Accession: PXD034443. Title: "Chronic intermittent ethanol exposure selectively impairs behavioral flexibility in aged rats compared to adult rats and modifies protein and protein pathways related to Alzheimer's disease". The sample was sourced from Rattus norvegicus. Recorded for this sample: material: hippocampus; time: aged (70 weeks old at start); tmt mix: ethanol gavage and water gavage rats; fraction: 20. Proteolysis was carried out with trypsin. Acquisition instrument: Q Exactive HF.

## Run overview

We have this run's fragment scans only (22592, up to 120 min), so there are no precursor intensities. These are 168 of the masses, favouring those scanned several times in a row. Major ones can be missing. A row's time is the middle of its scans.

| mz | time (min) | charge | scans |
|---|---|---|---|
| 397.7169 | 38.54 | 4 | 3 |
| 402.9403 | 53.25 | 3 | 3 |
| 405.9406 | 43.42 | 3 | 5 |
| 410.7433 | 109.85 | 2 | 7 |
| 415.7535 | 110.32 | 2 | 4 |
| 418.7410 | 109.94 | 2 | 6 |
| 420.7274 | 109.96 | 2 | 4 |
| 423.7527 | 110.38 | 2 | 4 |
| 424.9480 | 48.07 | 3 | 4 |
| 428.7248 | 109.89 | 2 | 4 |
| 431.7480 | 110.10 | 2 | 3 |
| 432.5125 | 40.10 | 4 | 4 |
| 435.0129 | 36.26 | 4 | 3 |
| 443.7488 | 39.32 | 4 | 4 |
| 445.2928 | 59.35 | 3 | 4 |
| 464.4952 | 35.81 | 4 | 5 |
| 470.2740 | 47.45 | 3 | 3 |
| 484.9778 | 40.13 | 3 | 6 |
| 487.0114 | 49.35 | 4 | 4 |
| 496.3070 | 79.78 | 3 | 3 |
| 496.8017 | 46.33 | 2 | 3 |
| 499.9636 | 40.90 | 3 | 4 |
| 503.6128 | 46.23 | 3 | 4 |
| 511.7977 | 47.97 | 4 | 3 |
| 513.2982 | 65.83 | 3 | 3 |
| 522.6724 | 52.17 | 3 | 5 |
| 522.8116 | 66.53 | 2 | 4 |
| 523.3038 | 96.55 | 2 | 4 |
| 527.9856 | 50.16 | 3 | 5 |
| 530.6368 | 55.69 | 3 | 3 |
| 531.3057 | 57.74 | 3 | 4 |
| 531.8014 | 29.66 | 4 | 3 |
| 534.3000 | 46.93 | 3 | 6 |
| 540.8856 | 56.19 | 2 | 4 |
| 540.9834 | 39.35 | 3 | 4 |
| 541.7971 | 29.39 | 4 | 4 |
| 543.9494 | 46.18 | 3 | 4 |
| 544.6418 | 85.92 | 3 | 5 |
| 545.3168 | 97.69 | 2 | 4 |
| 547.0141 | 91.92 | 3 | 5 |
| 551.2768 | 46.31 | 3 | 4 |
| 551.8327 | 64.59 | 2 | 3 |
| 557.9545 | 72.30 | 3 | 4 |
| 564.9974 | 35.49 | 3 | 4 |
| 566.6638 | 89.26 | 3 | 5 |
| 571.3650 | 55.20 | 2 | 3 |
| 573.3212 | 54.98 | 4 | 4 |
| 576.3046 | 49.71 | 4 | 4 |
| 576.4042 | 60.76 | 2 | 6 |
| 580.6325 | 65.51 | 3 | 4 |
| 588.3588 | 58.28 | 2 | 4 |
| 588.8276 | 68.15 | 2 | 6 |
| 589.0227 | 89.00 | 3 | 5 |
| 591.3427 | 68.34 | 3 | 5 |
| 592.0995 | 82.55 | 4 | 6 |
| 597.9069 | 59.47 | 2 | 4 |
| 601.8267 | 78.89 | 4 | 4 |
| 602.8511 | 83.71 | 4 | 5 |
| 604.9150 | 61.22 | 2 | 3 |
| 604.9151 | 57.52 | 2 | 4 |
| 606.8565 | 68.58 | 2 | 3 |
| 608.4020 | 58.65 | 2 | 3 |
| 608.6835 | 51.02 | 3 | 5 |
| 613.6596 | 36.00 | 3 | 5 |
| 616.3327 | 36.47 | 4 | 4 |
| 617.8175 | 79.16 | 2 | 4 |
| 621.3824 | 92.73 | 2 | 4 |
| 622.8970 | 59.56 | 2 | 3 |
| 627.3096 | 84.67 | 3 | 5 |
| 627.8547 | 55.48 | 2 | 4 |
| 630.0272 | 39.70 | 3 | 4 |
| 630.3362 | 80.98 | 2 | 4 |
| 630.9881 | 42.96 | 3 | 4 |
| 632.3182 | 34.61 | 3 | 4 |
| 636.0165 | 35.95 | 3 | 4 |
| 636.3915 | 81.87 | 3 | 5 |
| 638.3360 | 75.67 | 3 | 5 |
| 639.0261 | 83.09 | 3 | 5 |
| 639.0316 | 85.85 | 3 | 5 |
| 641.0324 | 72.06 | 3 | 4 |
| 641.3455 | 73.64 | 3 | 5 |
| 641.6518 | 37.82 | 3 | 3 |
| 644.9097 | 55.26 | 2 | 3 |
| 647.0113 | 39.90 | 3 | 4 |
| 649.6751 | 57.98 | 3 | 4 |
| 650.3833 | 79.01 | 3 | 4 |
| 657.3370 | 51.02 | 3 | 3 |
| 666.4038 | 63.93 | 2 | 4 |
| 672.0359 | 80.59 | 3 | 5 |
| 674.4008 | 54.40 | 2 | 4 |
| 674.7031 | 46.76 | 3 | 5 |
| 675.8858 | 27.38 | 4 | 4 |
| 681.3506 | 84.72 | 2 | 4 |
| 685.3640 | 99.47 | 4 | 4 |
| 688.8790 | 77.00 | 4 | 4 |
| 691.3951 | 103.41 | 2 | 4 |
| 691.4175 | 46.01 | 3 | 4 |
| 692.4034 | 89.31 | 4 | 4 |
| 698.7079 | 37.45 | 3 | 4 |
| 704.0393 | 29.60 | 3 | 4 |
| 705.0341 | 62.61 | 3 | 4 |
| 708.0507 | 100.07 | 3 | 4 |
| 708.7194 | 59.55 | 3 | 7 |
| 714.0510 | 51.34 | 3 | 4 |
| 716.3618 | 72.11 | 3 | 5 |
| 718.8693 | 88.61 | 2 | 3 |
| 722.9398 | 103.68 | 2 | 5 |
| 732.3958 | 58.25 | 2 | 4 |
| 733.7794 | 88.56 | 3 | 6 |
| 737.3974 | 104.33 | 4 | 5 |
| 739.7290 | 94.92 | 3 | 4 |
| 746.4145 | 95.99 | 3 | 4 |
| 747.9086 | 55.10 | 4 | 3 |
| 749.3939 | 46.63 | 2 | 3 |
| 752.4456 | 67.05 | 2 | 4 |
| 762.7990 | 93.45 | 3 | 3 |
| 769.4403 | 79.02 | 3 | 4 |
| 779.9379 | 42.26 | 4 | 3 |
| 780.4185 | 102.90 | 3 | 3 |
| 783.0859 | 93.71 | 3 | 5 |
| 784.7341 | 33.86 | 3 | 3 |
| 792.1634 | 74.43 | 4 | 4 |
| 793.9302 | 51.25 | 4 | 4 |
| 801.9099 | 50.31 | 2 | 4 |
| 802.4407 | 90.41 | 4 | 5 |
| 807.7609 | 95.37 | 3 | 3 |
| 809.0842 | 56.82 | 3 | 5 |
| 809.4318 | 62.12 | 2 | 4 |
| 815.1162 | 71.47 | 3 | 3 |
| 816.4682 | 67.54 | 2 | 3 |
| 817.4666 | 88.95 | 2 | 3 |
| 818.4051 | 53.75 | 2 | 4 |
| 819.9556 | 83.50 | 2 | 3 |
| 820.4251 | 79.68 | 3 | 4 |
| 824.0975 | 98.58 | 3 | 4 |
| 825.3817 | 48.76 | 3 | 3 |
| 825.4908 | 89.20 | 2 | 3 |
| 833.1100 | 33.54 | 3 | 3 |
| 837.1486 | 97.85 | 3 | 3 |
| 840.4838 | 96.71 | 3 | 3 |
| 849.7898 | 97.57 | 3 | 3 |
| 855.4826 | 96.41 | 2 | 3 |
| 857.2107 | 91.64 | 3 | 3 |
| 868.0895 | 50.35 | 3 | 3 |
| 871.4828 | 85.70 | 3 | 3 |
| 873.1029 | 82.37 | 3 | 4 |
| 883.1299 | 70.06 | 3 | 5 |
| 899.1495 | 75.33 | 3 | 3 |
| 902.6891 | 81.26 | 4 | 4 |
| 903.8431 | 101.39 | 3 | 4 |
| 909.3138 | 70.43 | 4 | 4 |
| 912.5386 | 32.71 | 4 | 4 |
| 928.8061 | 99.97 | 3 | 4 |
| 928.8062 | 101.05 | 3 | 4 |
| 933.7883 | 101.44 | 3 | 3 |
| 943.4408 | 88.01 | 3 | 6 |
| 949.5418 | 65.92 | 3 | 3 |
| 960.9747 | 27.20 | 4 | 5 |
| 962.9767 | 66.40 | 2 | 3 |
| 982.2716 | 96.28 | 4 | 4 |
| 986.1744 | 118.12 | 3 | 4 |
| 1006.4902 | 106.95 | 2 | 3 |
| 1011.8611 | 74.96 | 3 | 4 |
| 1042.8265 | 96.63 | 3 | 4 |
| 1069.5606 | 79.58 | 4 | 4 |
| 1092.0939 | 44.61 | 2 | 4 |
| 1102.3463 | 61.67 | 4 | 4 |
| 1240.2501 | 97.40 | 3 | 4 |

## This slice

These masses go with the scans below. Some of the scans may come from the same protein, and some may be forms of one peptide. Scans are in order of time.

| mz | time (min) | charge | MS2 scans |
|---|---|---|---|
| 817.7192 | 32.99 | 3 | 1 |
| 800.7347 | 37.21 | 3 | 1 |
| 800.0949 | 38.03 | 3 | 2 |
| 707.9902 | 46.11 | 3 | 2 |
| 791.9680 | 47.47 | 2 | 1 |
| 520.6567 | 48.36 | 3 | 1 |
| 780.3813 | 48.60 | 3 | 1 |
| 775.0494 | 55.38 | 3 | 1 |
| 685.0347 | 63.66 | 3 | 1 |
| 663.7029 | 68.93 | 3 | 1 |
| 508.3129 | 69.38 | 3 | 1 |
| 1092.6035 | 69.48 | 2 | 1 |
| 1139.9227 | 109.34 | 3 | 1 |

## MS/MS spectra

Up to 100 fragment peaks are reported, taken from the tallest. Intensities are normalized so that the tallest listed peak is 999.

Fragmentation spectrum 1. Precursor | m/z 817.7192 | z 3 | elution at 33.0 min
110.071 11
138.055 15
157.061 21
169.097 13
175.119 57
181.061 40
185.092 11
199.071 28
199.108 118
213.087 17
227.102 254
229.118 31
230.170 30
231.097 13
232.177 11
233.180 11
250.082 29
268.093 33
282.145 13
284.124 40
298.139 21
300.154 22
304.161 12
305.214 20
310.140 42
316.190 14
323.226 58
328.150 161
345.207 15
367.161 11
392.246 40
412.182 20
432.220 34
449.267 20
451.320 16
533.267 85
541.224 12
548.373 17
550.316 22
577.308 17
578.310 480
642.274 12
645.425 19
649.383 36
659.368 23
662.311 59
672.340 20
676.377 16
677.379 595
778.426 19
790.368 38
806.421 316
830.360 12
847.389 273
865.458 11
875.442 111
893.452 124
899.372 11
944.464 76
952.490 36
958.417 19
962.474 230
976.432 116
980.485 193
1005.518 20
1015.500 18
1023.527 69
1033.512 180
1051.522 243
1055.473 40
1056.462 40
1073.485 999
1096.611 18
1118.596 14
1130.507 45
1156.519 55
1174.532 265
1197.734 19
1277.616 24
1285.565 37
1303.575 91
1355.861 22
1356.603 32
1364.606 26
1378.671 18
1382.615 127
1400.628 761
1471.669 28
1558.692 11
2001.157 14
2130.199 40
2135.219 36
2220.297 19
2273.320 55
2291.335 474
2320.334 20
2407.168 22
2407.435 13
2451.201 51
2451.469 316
Ions assigned: 169.097 = int AP, 175.119 = y1, 199.108 = int TP, 213.087 = int ET-H2O, 227.102 = int PE, 229.118 = int EV, 231.097 = int ET, 284.124 = int PEG, 298.139 = int APE, 304.161 = y2, 305.214 = intact tag, 310.140 = int PET-H2O, 328.150 = int PET, 392.246 = b1, 412.182 = int PEGQ, 432.220 = y4, 449.267 = b2, 533.267 = y5, 541.224 = int PEGQE, 550.316 = a3, 578.310 = b3, 642.274 = int PEGQET, 649.383 = a4, 659.368 = b4-H2O, 662.311 = y6, 677.379 = b4, 778.426 = a5, 790.368 = y7, 806.421 = b5, 830.360 = y8-NH3, 847.389 = y8, 865.458 = a6, 875.442 = b6-H2O, 893.452 = b6, 952.490 = a7, 958.417 = y9-H2O, 962.474 = b7-H2O, 976.432 = y9, 980.485 = b7, 1023.527 = a8, 1033.512 = b8-H2O, 1051.522 = b8, 1055.473 = y10-H2O, 1056.462 = y10-NH3, 1073.485 = y10, 1156.519 = y11-H2O, 1174.532 = y11, 1277.616 = b10, 1285.565 = y12-H2O, 1303.575 = y12, 1378.671 = b11, 1382.615 = y13-H2O, 1400.628 = y13, 1471.669 = y14, 1558.692 = y15
Proposed peptide: (tmtpro)-SGEVESSAPETPEGQETGAER
How sure: 99%
From: Probable RNA polymerase II nuclear localization protein SLC7A6OS (Slc7a6os, A6IYW4)

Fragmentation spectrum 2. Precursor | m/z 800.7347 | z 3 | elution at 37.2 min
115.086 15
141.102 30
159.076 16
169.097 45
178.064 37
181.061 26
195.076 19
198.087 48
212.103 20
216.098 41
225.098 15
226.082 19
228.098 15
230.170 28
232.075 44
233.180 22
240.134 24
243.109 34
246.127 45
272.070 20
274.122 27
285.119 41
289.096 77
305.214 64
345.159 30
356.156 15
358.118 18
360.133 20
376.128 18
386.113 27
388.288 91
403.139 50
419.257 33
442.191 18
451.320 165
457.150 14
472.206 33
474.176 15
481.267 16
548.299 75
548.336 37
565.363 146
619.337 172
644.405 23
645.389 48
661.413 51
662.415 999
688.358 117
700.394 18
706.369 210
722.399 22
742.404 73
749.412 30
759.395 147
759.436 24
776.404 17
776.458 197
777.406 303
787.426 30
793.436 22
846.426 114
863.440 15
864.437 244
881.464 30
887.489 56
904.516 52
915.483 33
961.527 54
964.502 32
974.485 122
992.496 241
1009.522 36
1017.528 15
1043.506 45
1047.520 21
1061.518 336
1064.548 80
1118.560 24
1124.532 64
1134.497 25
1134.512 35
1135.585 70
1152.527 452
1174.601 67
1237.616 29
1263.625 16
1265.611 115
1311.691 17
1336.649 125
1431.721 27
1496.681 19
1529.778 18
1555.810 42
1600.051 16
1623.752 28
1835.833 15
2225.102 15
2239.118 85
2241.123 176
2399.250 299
Ions assigned: 159.076 = int AS, 198.087 = int SQ-H2O, 212.103 = int NP, 216.098 = int SQ, 232.075 = int AC(cam), 243.109 = int QN, 246.127 = int C(cam)I-CO, 274.122 = int C(cam)I, 289.096 = int QC(cam), 305.214 = intact tag, 345.159 = int C(cam)IA, 358.118 = int SQC(cam)-H2O, 360.133 = int AC(cam)Q, 376.128 = int SQC(cam), 403.139 = int C(cam)QN, 419.257 = b1, 451.320 = y1, 474.176 = int AC(cam)QN, 548.299 = b2, 548.336 = y2-NH3, 565.363 = y2, 619.337 = b3, 644.405 = y3-H2O, 645.389 = y3-NH3, 662.415 = y3, 688.358 = b4-H2O, 706.369 = b4, 749.412 = a5, 759.395 = b5-H2O, 759.436 = y4-NH3, 776.458 = y4, 777.406 = b5, 846.426 = b6-H2O, 864.437 = b6, 887.489 = y5-NH3, 904.516 = y5, 964.502 = a7, 974.485 = b7-H2O, 992.496 = b7, 1047.520 = y6-NH3, 1064.548 = y6, 1118.560 = y7-NH3, 1124.532 = a8, 1134.512 = b8-H2O, 1135.585 = y7, 1152.527 = b8, 1237.616 = a9, 1265.611 = b9, 1336.649 = b10, 1496.681 = b11, 1835.833 = b14
Proposed peptide: (tmtpro)-NEASASQC(cam)IAC(cam)QNPNK(tmtpro)
How sure: 99%
From: E3 SUMO-protein ligase RanBP2 (Ranbp2, A0A8I5YC36)

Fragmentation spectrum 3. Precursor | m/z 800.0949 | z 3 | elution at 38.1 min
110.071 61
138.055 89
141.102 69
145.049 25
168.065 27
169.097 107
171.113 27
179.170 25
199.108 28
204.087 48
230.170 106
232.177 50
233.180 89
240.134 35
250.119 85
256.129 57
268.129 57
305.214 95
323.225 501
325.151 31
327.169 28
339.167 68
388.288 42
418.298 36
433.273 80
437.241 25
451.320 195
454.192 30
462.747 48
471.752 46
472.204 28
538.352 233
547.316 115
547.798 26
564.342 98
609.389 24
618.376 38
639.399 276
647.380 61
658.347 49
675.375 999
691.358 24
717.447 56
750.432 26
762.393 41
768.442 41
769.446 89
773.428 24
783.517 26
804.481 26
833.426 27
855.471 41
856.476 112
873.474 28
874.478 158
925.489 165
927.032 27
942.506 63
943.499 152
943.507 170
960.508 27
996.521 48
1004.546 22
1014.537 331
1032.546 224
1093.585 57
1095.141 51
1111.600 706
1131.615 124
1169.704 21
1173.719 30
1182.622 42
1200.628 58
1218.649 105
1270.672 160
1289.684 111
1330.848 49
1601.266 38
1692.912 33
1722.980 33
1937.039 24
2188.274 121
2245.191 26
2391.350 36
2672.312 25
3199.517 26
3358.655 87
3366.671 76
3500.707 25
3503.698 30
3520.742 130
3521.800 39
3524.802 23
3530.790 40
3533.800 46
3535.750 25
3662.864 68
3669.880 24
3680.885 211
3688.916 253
Ions assigned: 240.134 = int APA, 256.129 = int SAP, 305.214 = intact tag, 327.169 = int QPT, 433.273 = b1, 451.320 = y1, 462.747 = y6-H2O²⁺, 471.752 = y6²⁺, 472.204 = int PASSE, 538.352 = y2, 547.316 = b2, 639.399 = y3, 647.380 = a3, 658.347 = b3-NH3, 675.375 = b3, 750.432 = y4-H2O, 768.442 = y4, 855.471 = y5, 873.474 = b5, 942.506 = y6, 960.508 = b6, 996.521 = y7-NH3, 1200.628 = b9-NH3, 1270.672 = b10-H2O
Proposed peptide: (tmtpro)-QNQPTSAVSAPASSETSK(tmtpro)
How sure: 99%
From: E3 SUMO-protein ligase RanBP2 (Ranbp2, A0A8I5YC36)

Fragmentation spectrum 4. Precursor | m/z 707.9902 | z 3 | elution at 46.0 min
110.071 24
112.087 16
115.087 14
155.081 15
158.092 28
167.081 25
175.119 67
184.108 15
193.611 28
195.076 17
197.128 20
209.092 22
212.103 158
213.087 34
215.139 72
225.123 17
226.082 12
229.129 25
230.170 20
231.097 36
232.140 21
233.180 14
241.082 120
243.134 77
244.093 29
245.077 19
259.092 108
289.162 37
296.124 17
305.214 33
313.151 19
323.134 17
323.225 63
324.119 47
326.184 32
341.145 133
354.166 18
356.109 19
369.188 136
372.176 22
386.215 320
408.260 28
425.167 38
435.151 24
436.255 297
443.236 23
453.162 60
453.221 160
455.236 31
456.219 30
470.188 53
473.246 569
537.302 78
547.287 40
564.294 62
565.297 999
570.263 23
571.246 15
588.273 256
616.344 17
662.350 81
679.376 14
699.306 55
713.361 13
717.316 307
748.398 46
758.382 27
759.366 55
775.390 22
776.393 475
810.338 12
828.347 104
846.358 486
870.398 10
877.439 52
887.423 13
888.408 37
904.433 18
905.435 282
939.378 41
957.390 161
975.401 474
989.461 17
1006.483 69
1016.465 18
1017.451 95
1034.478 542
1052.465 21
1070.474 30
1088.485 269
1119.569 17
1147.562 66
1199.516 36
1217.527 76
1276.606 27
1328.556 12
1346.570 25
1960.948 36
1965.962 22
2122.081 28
Ions assigned: 112.087 = R-NH3 immonium, 155.081 = int PG, 158.092 = y1-NH3, 175.119 = y1, 184.108 = int PN-CO, 193.611 = y4²⁺, 212.103 = int PN, 215.139 = int EL-CO, 225.123 = int EL-H2O, 226.082 = int NE-H2O, 231.097 = int EE-CO, 232.140 = y2, 241.082 = int EE-H2O, 243.134 = int EL, 244.093 = int NE, 245.077 = int ED, 259.092 = int EE, 289.162 = y3, 305.214 = intact tag, 323.134 = int EPN-H2O, 341.145 = int EPN, 354.166 = int EEL-H2O, 369.188 = y4-NH3, 372.176 = int EEL, 386.215 = y4, 408.260 = a1, 436.255 = b1, 455.236 = y5-H2O, 456.219 = y5-NH3, 470.188 = int EPNE, 473.246 = y5, 537.302 = a2, 547.287 = b2-H2O, 565.297 = b2, 570.263 = y6-H2O, 571.246 = y6-NH3, 588.273 = y6, 662.350 = b3, 699.306 = y7-H2O, 717.316 = y7, 748.398 = a4, 758.382 = b4-H2O, 759.366 = b4-NH3, 776.393 = b4, 828.347 = y8-H2O, 846.358 = y8, 877.439 = a5, 887.423 = b5-H2O, 888.408 = b5-NH3, 905.435 = b5, 957.390 = y9-H2O, 975.401 = y9, 1006.483 = a6, 1016.465 = b6-H2O, 1017.451 = b6-NH3, 1034.478 = b6, 1070.474 = y10-H2O, 1088.485 = y10, 1119.569 = a7, 1147.562 = b7, 1199.516 = y11-H2O, 1217.527 = y11, 1276.606 = b8, 1328.556 = y12-H2O, 1346.570 = y12
Proposed peptide: (tmtpro)-MEPNEELEEEDSPGGR
How sure: 99%
From: UPF0696 protein C11orf68 homolog (Bles03, Q566Q8)

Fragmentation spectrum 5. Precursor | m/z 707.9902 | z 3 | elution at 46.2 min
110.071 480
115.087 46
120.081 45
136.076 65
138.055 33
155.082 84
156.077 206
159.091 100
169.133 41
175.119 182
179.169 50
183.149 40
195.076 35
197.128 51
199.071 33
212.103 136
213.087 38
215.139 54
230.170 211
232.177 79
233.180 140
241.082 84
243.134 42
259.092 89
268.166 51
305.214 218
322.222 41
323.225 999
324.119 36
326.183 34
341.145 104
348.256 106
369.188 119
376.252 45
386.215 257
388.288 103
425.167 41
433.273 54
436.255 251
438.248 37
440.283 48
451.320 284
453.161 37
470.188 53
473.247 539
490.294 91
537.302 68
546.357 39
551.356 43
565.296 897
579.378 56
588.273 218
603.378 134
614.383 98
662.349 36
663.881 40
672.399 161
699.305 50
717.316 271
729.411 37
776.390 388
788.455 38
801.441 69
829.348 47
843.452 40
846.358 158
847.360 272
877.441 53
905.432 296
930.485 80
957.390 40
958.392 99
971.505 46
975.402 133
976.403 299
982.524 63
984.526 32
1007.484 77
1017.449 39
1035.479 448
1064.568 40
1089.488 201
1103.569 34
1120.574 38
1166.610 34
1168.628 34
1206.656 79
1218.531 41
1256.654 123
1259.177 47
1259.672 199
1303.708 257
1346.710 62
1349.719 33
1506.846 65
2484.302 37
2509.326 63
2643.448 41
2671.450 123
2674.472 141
The same precursor as scan 4 and at about the same time. Recurring here: scan 4's b5, y1, y4, y5, y6, y7, y8 and y9.
Ions assigned: 175.119 = y1, 212.103 = int PGG, 305.214 = intact tag, 341.145 = int EPN, 369.188 = y4-NH3, 386.215 = y4, 436.255 = b1, 470.188 = int EPNE, 473.247 = y5, 537.302 = a2, 565.296 = b2, 588.273 = y6, 662.349 = b3, 699.305 = y7-H2O, 717.316 = y7, 776.390 = b4, 846.358 = y8, 877.441 = a5, 905.432 = b5, 957.390 = y9-H2O, 975.402 = y9, 1017.449 = b6-NH3
Proposed peptide: (tmtpro)-MEPNEELEEEDSPGGR
How sure: 99%
From: UPF0696 protein C11orf68 homolog (Bles03, Q566Q8)

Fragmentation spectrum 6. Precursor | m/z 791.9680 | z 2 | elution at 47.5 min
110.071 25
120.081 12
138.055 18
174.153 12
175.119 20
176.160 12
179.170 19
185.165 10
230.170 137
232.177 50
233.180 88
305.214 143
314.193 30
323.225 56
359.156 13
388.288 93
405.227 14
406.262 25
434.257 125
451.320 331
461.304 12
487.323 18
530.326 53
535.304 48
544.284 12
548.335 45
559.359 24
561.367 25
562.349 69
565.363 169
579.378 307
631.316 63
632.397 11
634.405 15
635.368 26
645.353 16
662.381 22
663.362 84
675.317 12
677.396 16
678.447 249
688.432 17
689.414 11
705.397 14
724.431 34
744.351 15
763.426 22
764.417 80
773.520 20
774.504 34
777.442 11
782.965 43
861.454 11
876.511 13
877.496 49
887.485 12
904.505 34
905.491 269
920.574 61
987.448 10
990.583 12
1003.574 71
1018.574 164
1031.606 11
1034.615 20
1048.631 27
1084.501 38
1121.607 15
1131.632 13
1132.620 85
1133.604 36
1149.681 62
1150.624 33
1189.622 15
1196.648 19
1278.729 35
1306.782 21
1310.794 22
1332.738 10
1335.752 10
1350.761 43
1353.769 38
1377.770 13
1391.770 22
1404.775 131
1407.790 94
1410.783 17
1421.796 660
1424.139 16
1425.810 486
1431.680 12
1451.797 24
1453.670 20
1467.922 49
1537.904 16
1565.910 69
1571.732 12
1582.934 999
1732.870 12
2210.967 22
Ions assigned: 305.214 = intact tag, 359.156 = int TQE, 406.262 = a1, 434.257 = b1, 451.320 = y1, 535.304 = b2, 548.335 = y2-NH3, 565.363 = y2, 635.368 = a3, 645.353 = b3-H2O, 663.362 = b3, 678.447 = y3, 773.520 = y4-H2O, 774.504 = y4-NH3, 782.965 = precursor-H2O²⁺, 877.496 = a5, 887.485 = b5-H2O, 905.491 = b5, 920.574 = y5, 990.583 = a6, 1018.574 = b6, 1031.606 = y6-NH3, 1048.631 = y6, 1132.620 = b7, 1149.681 = y7, 1582.934 = precursor
Proposed peptide: (tmtpro)-ETQEIINK(tmtpro)
How sure: 99%
From: Nucleic acid binding protein (A0ABK0KY47)

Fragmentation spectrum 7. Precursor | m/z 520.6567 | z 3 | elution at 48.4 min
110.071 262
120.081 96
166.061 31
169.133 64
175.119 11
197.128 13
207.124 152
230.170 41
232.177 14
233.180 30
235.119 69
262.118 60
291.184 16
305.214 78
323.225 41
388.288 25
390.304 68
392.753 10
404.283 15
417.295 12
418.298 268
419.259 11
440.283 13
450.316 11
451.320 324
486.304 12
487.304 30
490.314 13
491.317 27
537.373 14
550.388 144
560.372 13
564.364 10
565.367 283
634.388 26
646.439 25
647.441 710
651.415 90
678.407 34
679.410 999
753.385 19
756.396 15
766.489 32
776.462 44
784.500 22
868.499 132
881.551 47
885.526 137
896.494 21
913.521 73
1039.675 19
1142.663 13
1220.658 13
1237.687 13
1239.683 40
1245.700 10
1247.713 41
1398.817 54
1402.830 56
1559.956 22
Ions assigned: 110.071 = H immonium, 120.081 = F immonium, 169.133 = int PV-CO, 197.128 = int PV, 207.124 = int PH-CO, 235.119 = int PH, 262.118 = int FN, 305.214 = intact tag, 390.304 = a1, 392.753 = y4²⁺, 418.298 = b1, 451.320 = y1, 537.373 = a2, 550.388 = y2, 565.367 = b2, 647.441 = y3, 651.415 = a3, 679.410 = b3, 766.489 = y4-H2O, 776.462 = b4, 784.500 = y4, 881.551 = y5, 885.526 = a5, 896.494 = b5-NH3, 913.521 = b5, 1142.663 = y7, 1559.956 = precursor
Proposed peptide: (tmtpro)-IFNPHPVK(tmtpro)
How sure: 99%
From: Bardet-Biedl syndrome 9 (Bbs9, A0A1B0GWY0)

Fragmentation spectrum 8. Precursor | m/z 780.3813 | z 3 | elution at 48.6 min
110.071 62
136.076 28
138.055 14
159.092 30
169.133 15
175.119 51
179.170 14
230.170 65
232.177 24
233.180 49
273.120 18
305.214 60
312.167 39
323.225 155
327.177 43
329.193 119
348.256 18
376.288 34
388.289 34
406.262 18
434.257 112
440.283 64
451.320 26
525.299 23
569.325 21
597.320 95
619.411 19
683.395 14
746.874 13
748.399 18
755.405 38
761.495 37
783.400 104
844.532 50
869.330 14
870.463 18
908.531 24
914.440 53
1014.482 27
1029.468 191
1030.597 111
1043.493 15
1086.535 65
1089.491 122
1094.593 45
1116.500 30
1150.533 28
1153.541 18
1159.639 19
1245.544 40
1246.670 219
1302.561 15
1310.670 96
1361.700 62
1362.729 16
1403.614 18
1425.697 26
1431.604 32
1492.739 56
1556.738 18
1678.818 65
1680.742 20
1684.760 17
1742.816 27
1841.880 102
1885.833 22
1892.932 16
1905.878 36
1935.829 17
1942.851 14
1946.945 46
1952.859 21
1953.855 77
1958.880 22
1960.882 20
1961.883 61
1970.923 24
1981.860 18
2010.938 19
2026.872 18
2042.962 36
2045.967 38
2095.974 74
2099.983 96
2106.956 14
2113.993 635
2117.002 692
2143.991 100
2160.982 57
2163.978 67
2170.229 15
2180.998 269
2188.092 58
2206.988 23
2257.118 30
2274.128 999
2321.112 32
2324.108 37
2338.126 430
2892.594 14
Ions assigned: 136.076 = Y immonium, 159.092 = W immonium, 175.119 = y1, 305.214 = intact tag, 312.167 = y3-NH3, 329.193 = y3, 406.262 = a1, 434.257 = b1, 569.325 = a2, 597.320 = b2, 755.405 = a3, 761.495 = y4, 783.400 = b3, 844.532 = y5-CH4SO, 908.531 = y5, 914.440 = b4, 1029.468 = b5, 1030.597 = y7-CH4SO, 1094.593 = y7, 1116.500 = b6, 1159.639 = y8-CH4SO, 1245.544 = b7, 1246.670 = y9-CH4SO, 1302.561 = b8, 1310.670 = y9, 1361.700 = y10-CH4SO, 1403.614 = a9, 1425.697 = y10, 1431.604 = b9, 1492.739 = y11-CH4SO, 1556.738 = y11, 1678.818 = y12-CH4SO, 1742.816 = y12, 1841.880 = y13-CH4SO, 1905.878 = y13, 1946.945 = b11-CH4SO, 2010.938 = b11
Proposed peptide: (tmtpro)-EYWMDSEGEM(ox)K(tmtpro)PGR
How sure: 99%
From: Activated RNA polymerase II transcriptional coactivator p15 (Sub1, Q63396)

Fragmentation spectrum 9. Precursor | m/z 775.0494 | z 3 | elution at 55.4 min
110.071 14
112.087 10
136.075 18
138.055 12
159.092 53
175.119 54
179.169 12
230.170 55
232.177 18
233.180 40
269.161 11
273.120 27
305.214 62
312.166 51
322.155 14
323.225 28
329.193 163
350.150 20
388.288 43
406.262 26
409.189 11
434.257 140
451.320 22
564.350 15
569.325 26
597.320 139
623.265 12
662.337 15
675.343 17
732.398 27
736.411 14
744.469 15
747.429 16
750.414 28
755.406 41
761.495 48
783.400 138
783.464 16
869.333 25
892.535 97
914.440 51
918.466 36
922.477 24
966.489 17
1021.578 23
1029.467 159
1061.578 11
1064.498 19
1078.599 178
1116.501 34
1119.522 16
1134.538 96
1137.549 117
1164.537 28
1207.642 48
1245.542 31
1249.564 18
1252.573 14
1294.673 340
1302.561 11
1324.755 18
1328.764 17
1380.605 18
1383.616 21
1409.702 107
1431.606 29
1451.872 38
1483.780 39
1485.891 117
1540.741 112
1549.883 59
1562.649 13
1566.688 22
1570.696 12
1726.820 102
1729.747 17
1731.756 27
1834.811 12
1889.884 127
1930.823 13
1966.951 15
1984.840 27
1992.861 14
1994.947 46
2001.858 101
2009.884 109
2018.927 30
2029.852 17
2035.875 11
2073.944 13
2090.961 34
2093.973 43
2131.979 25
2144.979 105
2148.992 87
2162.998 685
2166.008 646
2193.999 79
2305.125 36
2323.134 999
Against scan 8, this peptide measures about 16.00 Da lighter. The peaks in common include that scan's b5, b6, b7, b8, b9, y1, y3 and y4. Shifted by that mass: that scan's b11 to 1994.947, y5 to 892.535, y7 to 1078.599, y9 to 1294.673, y10 to 1409.702.
Ions assigned: 112.087 = R-NH3 immonium, 136.075 = Y immonium, 159.092 = W immonium, 175.119 = y1, 305.214 = intact tag, 312.166 = y3-NH3, 329.193 = y3, 406.262 = a1, 434.257 = b1, 569.325 = a2, 597.320 = b2, 744.469 = y4-NH3, 750.414 = int GEMK(tmtpro), 755.406 = a3, 761.495 = y4, 783.400 = b3, 892.535 = y5, 914.440 = b4, 1021.578 = y6, 1029.467 = b5, 1061.578 = y7-NH3, 1078.599 = y7, 1116.501 = b6, 1207.642 = y8, 1245.542 = b7, 1294.673 = y9, 1302.561 = b8, 1409.702 = y10, 1431.606 = b9, 1540.741 = y11, 1562.649 = b10, 1726.820 = y12, 1889.884 = y13, 1966.951 = a11, 1994.947 = b11, 2131.979 = b13-NH3, 2323.134 = precursor
Proposed peptide: (tmtpro)-EYWMDSEGEMK(tmtpro)PGR
How sure: 99%
From: Activated RNA polymerase II transcriptional coactivator p15 (Sub1, Q63396)

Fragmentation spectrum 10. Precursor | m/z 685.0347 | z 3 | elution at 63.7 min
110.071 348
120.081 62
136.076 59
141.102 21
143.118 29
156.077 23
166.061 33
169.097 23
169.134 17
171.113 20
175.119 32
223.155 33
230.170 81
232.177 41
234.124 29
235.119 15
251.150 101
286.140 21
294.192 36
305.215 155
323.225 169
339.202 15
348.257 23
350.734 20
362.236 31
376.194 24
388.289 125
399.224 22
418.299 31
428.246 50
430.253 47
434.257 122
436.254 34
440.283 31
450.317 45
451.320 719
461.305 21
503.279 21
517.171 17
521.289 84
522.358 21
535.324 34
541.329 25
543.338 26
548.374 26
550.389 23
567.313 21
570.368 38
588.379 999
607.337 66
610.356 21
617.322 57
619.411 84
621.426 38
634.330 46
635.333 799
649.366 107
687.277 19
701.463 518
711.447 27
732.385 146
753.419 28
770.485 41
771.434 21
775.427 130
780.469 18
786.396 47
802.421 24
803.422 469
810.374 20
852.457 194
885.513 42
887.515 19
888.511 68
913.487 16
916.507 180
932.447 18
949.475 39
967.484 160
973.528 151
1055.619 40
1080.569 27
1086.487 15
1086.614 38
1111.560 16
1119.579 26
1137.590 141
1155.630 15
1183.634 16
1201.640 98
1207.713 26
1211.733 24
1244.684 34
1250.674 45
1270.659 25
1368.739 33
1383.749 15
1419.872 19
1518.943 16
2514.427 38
Ions assigned: 110.071 = H immonium, 141.102 = int PA-CO, 143.118 = int LG-CO, 169.097 = int PA, 171.113 = int LG, 223.155 = int LH-CO, 251.150 = int LH, 286.140 = int GID, 305.215 = intact tag, 339.202 = int PALG, 399.224 = int LGID, 434.257 = b1, 451.320 = y1, 503.279 = b2-H2O, 517.171 = int DC(triox)LH, 521.289 = b2, 567.313 = int PALGID, 570.368 = y2-H2O, 588.379 = y2, 607.337 = a3, 617.322 = b3-H2O, 635.333 = b3, 701.463 = y3, 732.385 = b4, 775.427 = a5, 786.396 = b5-NH3, 803.422 = b5, 852.457 = y4, 888.511 = a6, 916.507 = b6, 949.475 = y5-H2O, 967.484 = y5, 973.528 = b7, 1080.569 = y6, 1086.614 = b8, 1119.579 = y7-H2O, 1137.590 = y7, 1183.634 = b9-H2O, 1201.640 = b9, 1250.674 = y8
Proposed peptide: (tmtpro)-ESNPALGIDC(triox)LHK(tmtpro)
How sure: 90%
From: T-complex protein 1 subunit epsilon (Cct5, Q68FQ0)

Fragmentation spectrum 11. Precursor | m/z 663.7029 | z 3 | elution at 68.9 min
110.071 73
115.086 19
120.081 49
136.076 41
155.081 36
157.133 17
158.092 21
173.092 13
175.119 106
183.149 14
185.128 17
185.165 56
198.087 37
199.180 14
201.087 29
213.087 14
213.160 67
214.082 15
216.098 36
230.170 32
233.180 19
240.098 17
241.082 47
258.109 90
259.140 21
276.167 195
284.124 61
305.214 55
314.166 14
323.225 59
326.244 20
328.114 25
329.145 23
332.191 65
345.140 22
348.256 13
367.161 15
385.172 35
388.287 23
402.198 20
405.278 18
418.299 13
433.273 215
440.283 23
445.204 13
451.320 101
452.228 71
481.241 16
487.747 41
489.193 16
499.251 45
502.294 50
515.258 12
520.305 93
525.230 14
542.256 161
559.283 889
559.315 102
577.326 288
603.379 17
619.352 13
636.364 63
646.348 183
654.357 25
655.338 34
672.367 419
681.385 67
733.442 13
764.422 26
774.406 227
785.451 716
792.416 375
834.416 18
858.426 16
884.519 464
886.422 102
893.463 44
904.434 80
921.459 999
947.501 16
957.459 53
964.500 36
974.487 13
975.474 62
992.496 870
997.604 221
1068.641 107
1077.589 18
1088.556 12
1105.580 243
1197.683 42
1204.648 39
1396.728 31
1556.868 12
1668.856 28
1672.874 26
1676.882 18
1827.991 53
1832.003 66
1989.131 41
Ions assigned: 155.081 = int PG, 157.133 = int AL-CO, 158.092 = y1-NH3, 173.092 = int EA-CO, 175.119 = y1, 185.128 = int AL, 185.165 = int LV-CO, 198.087 = int SQ-H2O, 201.087 = int EA, 213.160 = int LV, 216.098 = int SQ, 240.098 = int QE-H2O, 258.109 = int QE, 259.140 = y2-NH3, 276.167 = y2, 284.124 = int PGE, 305.214 = intact tag, 326.244 = int LVL, 329.145 = int QEA, 345.140 = int SQE, 385.172 = int PGET, 405.278 = a1, 433.273 = b1, 445.204 = y4-NH3, 502.294 = b2-H2O, 520.305 = b2, 542.256 = y5-NH3, 559.283 = y5, 559.315 = b3-H2O, 577.326 = b3, 646.348 = b4-H2O, 654.357 = y6-H2O, 655.338 = y6-NH3, 672.367 = y6, 764.422 = a5, 774.406 = b5-H2O, 785.451 = y7, 792.416 = b5, 884.519 = y8, 893.463 = a6, 904.434 = b6-NH3, 921.459 = b6, 964.500 = a7, 974.487 = b7-H2O, 975.474 = b7-NH3, 992.496 = b7, 997.604 = y9, 1068.641 = y10, 1077.589 = a8, 1088.556 = b8-NH3, 1105.580 = b8, 1197.683 = y11, 1204.648 = b9
Proposed peptide: (tmtpro)-QSGSQEALVLLPGETR
How sure: 99%
From: Vacuolar protein sorting 13 homolog C (Vps13c, A0A8I5ZMR7)

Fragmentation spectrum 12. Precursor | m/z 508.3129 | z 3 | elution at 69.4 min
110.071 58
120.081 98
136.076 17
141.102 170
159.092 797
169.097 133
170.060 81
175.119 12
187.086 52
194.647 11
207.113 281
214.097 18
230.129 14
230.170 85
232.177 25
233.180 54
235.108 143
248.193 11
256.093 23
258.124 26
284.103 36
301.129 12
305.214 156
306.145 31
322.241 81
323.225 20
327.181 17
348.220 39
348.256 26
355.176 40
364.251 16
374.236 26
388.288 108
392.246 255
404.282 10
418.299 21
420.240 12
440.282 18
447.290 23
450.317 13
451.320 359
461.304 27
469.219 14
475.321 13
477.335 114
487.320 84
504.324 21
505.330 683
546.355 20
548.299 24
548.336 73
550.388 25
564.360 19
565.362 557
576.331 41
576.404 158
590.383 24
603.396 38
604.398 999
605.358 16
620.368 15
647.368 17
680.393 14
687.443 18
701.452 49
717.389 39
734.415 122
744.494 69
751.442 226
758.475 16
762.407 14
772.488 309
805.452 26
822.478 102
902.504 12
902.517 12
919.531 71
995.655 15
Ions assigned: 141.102 = int PA-CO, 159.092 = W immonium, 169.097 = int PA, 230.129 = int AW-CO, 258.124 = int AW, 301.129 = int WN, 305.214 = intact tag, 355.176 = int PAW, 364.251 = a1, 392.246 = b1, 451.320 = y1, 469.219 = int PAWN, 477.335 = a2, 487.320 = b2-H2O, 505.330 = b2, 548.336 = y2-NH3, 565.362 = y2, 576.404 = a3, 604.398 = b3, 701.452 = b4, 734.415 = y3-NH3, 744.494 = a5, 751.442 = y3, 772.488 = b5, 805.452 = y4-NH3, 822.478 = y4, 902.504 = y5-NH3, 919.531 = y5
Proposed peptide: (tmtpro)-SLVPAWNK(tmtpro)
How sure: 99%
From: Prolyl 3-hydroxylase OGFOD1 (Ogfod1, A0ABK0M6J4)

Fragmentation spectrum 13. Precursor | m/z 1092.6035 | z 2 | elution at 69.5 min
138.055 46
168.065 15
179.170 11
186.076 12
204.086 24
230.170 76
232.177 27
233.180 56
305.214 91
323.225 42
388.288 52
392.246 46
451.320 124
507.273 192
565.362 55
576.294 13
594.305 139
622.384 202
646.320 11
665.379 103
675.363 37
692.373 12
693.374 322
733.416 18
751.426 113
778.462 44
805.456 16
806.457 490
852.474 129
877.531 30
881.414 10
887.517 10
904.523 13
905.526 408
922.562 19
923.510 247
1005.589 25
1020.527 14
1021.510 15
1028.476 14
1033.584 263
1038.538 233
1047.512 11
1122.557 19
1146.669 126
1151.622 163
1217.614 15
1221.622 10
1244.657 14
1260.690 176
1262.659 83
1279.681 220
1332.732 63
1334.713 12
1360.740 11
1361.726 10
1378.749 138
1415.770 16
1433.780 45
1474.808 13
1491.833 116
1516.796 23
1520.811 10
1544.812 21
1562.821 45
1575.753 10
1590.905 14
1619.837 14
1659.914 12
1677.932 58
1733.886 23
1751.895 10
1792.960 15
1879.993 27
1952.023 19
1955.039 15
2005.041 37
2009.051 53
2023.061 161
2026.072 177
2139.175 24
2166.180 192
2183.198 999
Ions assigned: 305.214 = intact tag, 392.246 = b1, 451.320 = y1, 507.273 = b2, 565.362 = y2, 576.294 = b3-H2O, 594.305 = b3, 622.384 = y3, 665.379 = a4, 675.363 = b4-H2O, 693.374 = b4, 733.416 = y4-H2O, 751.426 = y4, 778.462 = a5, 806.457 = b5, 852.474 = y5, 877.531 = a6, 887.517 = b6-H2O, 905.526 = b6, 923.510 = y6, 1005.589 = a7, 1020.527 = y7-H2O, 1021.510 = y7-NH3, 1033.584 = b7, 1038.538 = y7, 1146.669 = b8, 1151.622 = y8, 1262.659 = y9-NH3, 1279.681 = y9, 1332.732 = b10, 1360.740 = y10-H2O, 1361.726 = y10-NH3, 1378.749 = y10, 1415.770 = b11-H2O, 1433.780 = b11, 1474.808 = y11-NH3, 1491.833 = y11, 1544.812 = b12-H2O, 1562.821 = b12, 1590.905 = y12, 1619.837 = b13, 1659.914 = y13-H2O, 1677.932 = y13, 1733.886 = b14, 1792.960 = y14
Proposed peptide: (tmtpro)-SDSVLVQIDATEGNK(tmtpro)
How sure: 99%
From: Vacuolar protein sorting 13 homolog C (Vps13c, A0A8I5ZMR7)

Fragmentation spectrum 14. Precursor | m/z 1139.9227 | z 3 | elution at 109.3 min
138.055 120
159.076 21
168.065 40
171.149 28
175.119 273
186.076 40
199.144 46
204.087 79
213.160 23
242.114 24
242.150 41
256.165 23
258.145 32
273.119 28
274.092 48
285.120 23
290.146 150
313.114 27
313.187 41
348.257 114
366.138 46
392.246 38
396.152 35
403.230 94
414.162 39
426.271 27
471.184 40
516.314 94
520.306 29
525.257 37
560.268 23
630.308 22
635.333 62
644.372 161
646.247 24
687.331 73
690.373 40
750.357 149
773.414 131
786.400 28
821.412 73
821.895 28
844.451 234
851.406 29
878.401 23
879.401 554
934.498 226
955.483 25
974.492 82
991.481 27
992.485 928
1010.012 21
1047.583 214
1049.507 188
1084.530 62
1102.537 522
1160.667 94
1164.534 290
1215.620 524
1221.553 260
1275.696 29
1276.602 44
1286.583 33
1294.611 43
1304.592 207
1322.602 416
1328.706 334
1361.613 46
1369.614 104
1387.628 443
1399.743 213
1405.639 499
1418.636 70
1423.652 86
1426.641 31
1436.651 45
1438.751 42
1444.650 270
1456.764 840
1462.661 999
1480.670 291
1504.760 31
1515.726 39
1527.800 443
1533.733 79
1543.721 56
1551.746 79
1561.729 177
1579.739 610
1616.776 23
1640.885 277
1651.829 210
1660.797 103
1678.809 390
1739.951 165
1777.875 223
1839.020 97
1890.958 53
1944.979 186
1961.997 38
Ions assigned: 159.076 = int GT, 171.149 = int VV-CO, 175.119 = y1, 199.144 = int VV, 213.160 = int VL, 242.150 = int QL, 256.165 = int GVV, 258.145 = int TGV, 273.119 = y2-NH3, 290.146 = y2, 313.187 = int LAGA, 392.246 = b1, 403.230 = y3, 516.314 = y4, 520.306 = b2, 635.333 = b3, 644.372 = y5, 750.357 = b4, 773.414 = y6, 844.451 = y7, 851.406 = a5, 879.401 = b5, 955.483 = y8-H2O, 992.485 = b6, 1049.507 = b7, 1084.530 = y9-H2O, 1102.537 = y9, 1164.534 = b8, 1215.620 = y10, 1221.553 = b9, 1294.611 = a10, 1304.592 = b10-H2O, 1322.602 = b10, 1328.706 = y11, 1399.743 = y12, 1405.639 = b11-H2O, 1423.652 = b11, 1438.751 = y13-H2O, 1456.764 = y13, 1462.661 = b12-H2O, 1480.670 = b12, 1504.760 = y29-H2O²⁺, 1527.800 = y14, 1551.746 = a13, 1561.729 = b13-H2O, 1579.739 = b13, 1640.885 = y15, 1660.797 = b14-H2O, 1678.809 = b14, 1739.951 = y16, 1777.875 = b15, 1839.020 = y17, 1890.958 = b16, 1944.979 = b17-NH3, 1961.997 = b17
Proposed peptide: (tmtpro)-SQDDEIGDGTTGVVVLAGALLEEAEQLLDR
How sure: 99%
From: T-complex protein 1 subunit epsilon (Cct5, Q68FQ0)

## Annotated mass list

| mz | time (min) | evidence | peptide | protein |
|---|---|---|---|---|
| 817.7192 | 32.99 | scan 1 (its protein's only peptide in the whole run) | (tmtpro)-SGEVESSAPETPEGQETGAER | Slc7a6os (rests on one peptide) |
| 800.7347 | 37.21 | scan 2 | (tmtpro)-NEASASQC(cam)IAC(cam)QNPNK(tmtpro) | Ranbp2 |
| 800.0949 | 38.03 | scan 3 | (tmtpro)-QNQPTSAVSAPASSETSK(tmtpro) | Ranbp2 |
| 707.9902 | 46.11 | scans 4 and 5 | (tmtpro)-MEPNEELEEEDSPGGR | Bles03 |
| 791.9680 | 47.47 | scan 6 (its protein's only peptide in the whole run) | (tmtpro)-ETQEIINK(tmtpro) | Nucleic acid binding protein (A0ABK0KY47) (rests on one peptide) |
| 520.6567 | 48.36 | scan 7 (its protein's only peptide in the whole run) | (tmtpro)-IFNPHPVK(tmtpro) | Bbs9 (rests on one peptide) |
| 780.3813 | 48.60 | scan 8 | (tmtpro)-EYWMDSEGEM(ox)K(tmtpro)PGR | Sub1 |
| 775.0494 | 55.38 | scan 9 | (tmtpro)-EYWMDSEGEMK(tmtpro)PGR | Sub1 |
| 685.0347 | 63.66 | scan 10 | (tmtpro)-ESNPALGIDC(triox)LHK(tmtpro) | Cct5 |
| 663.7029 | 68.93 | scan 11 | (tmtpro)-QSGSQEALVLLPGETR | Vps13c |
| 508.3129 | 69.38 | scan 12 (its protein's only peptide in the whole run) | (tmtpro)-SLVPAWNK(tmtpro) | Ogfod1 (rests on one peptide) |
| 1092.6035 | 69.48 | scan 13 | (tmtpro)-SDSVLVQIDATEGNK(tmtpro) | Vps13c |
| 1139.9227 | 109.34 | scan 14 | (tmtpro)-SQDDEIGDGTTGVVVLAGALLEEAEQLLDR | Cct5 |

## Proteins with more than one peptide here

- Scans 2 and 3: 2 peptides of E3 SUMO-protein ligase RanBP2 (Ranbp2, A0A8I5YC36). These scans cover residues 1609-1642 of its 3114 residues.
- Scans 10 and 14: 2 peptides of T-complex protein 1 subunit epsilon (Cct5, Q68FQ0). These scans cover residues 97-126 and 484-496 of its 541 residues.
- Scans 11 and 13: 2 peptides of Vacuolar protein sorting 13 homolog C (Vps13c, A0A8I5ZMR7). These scans cover residues 2495-2509 and 2964-2979 of its 3718 residues.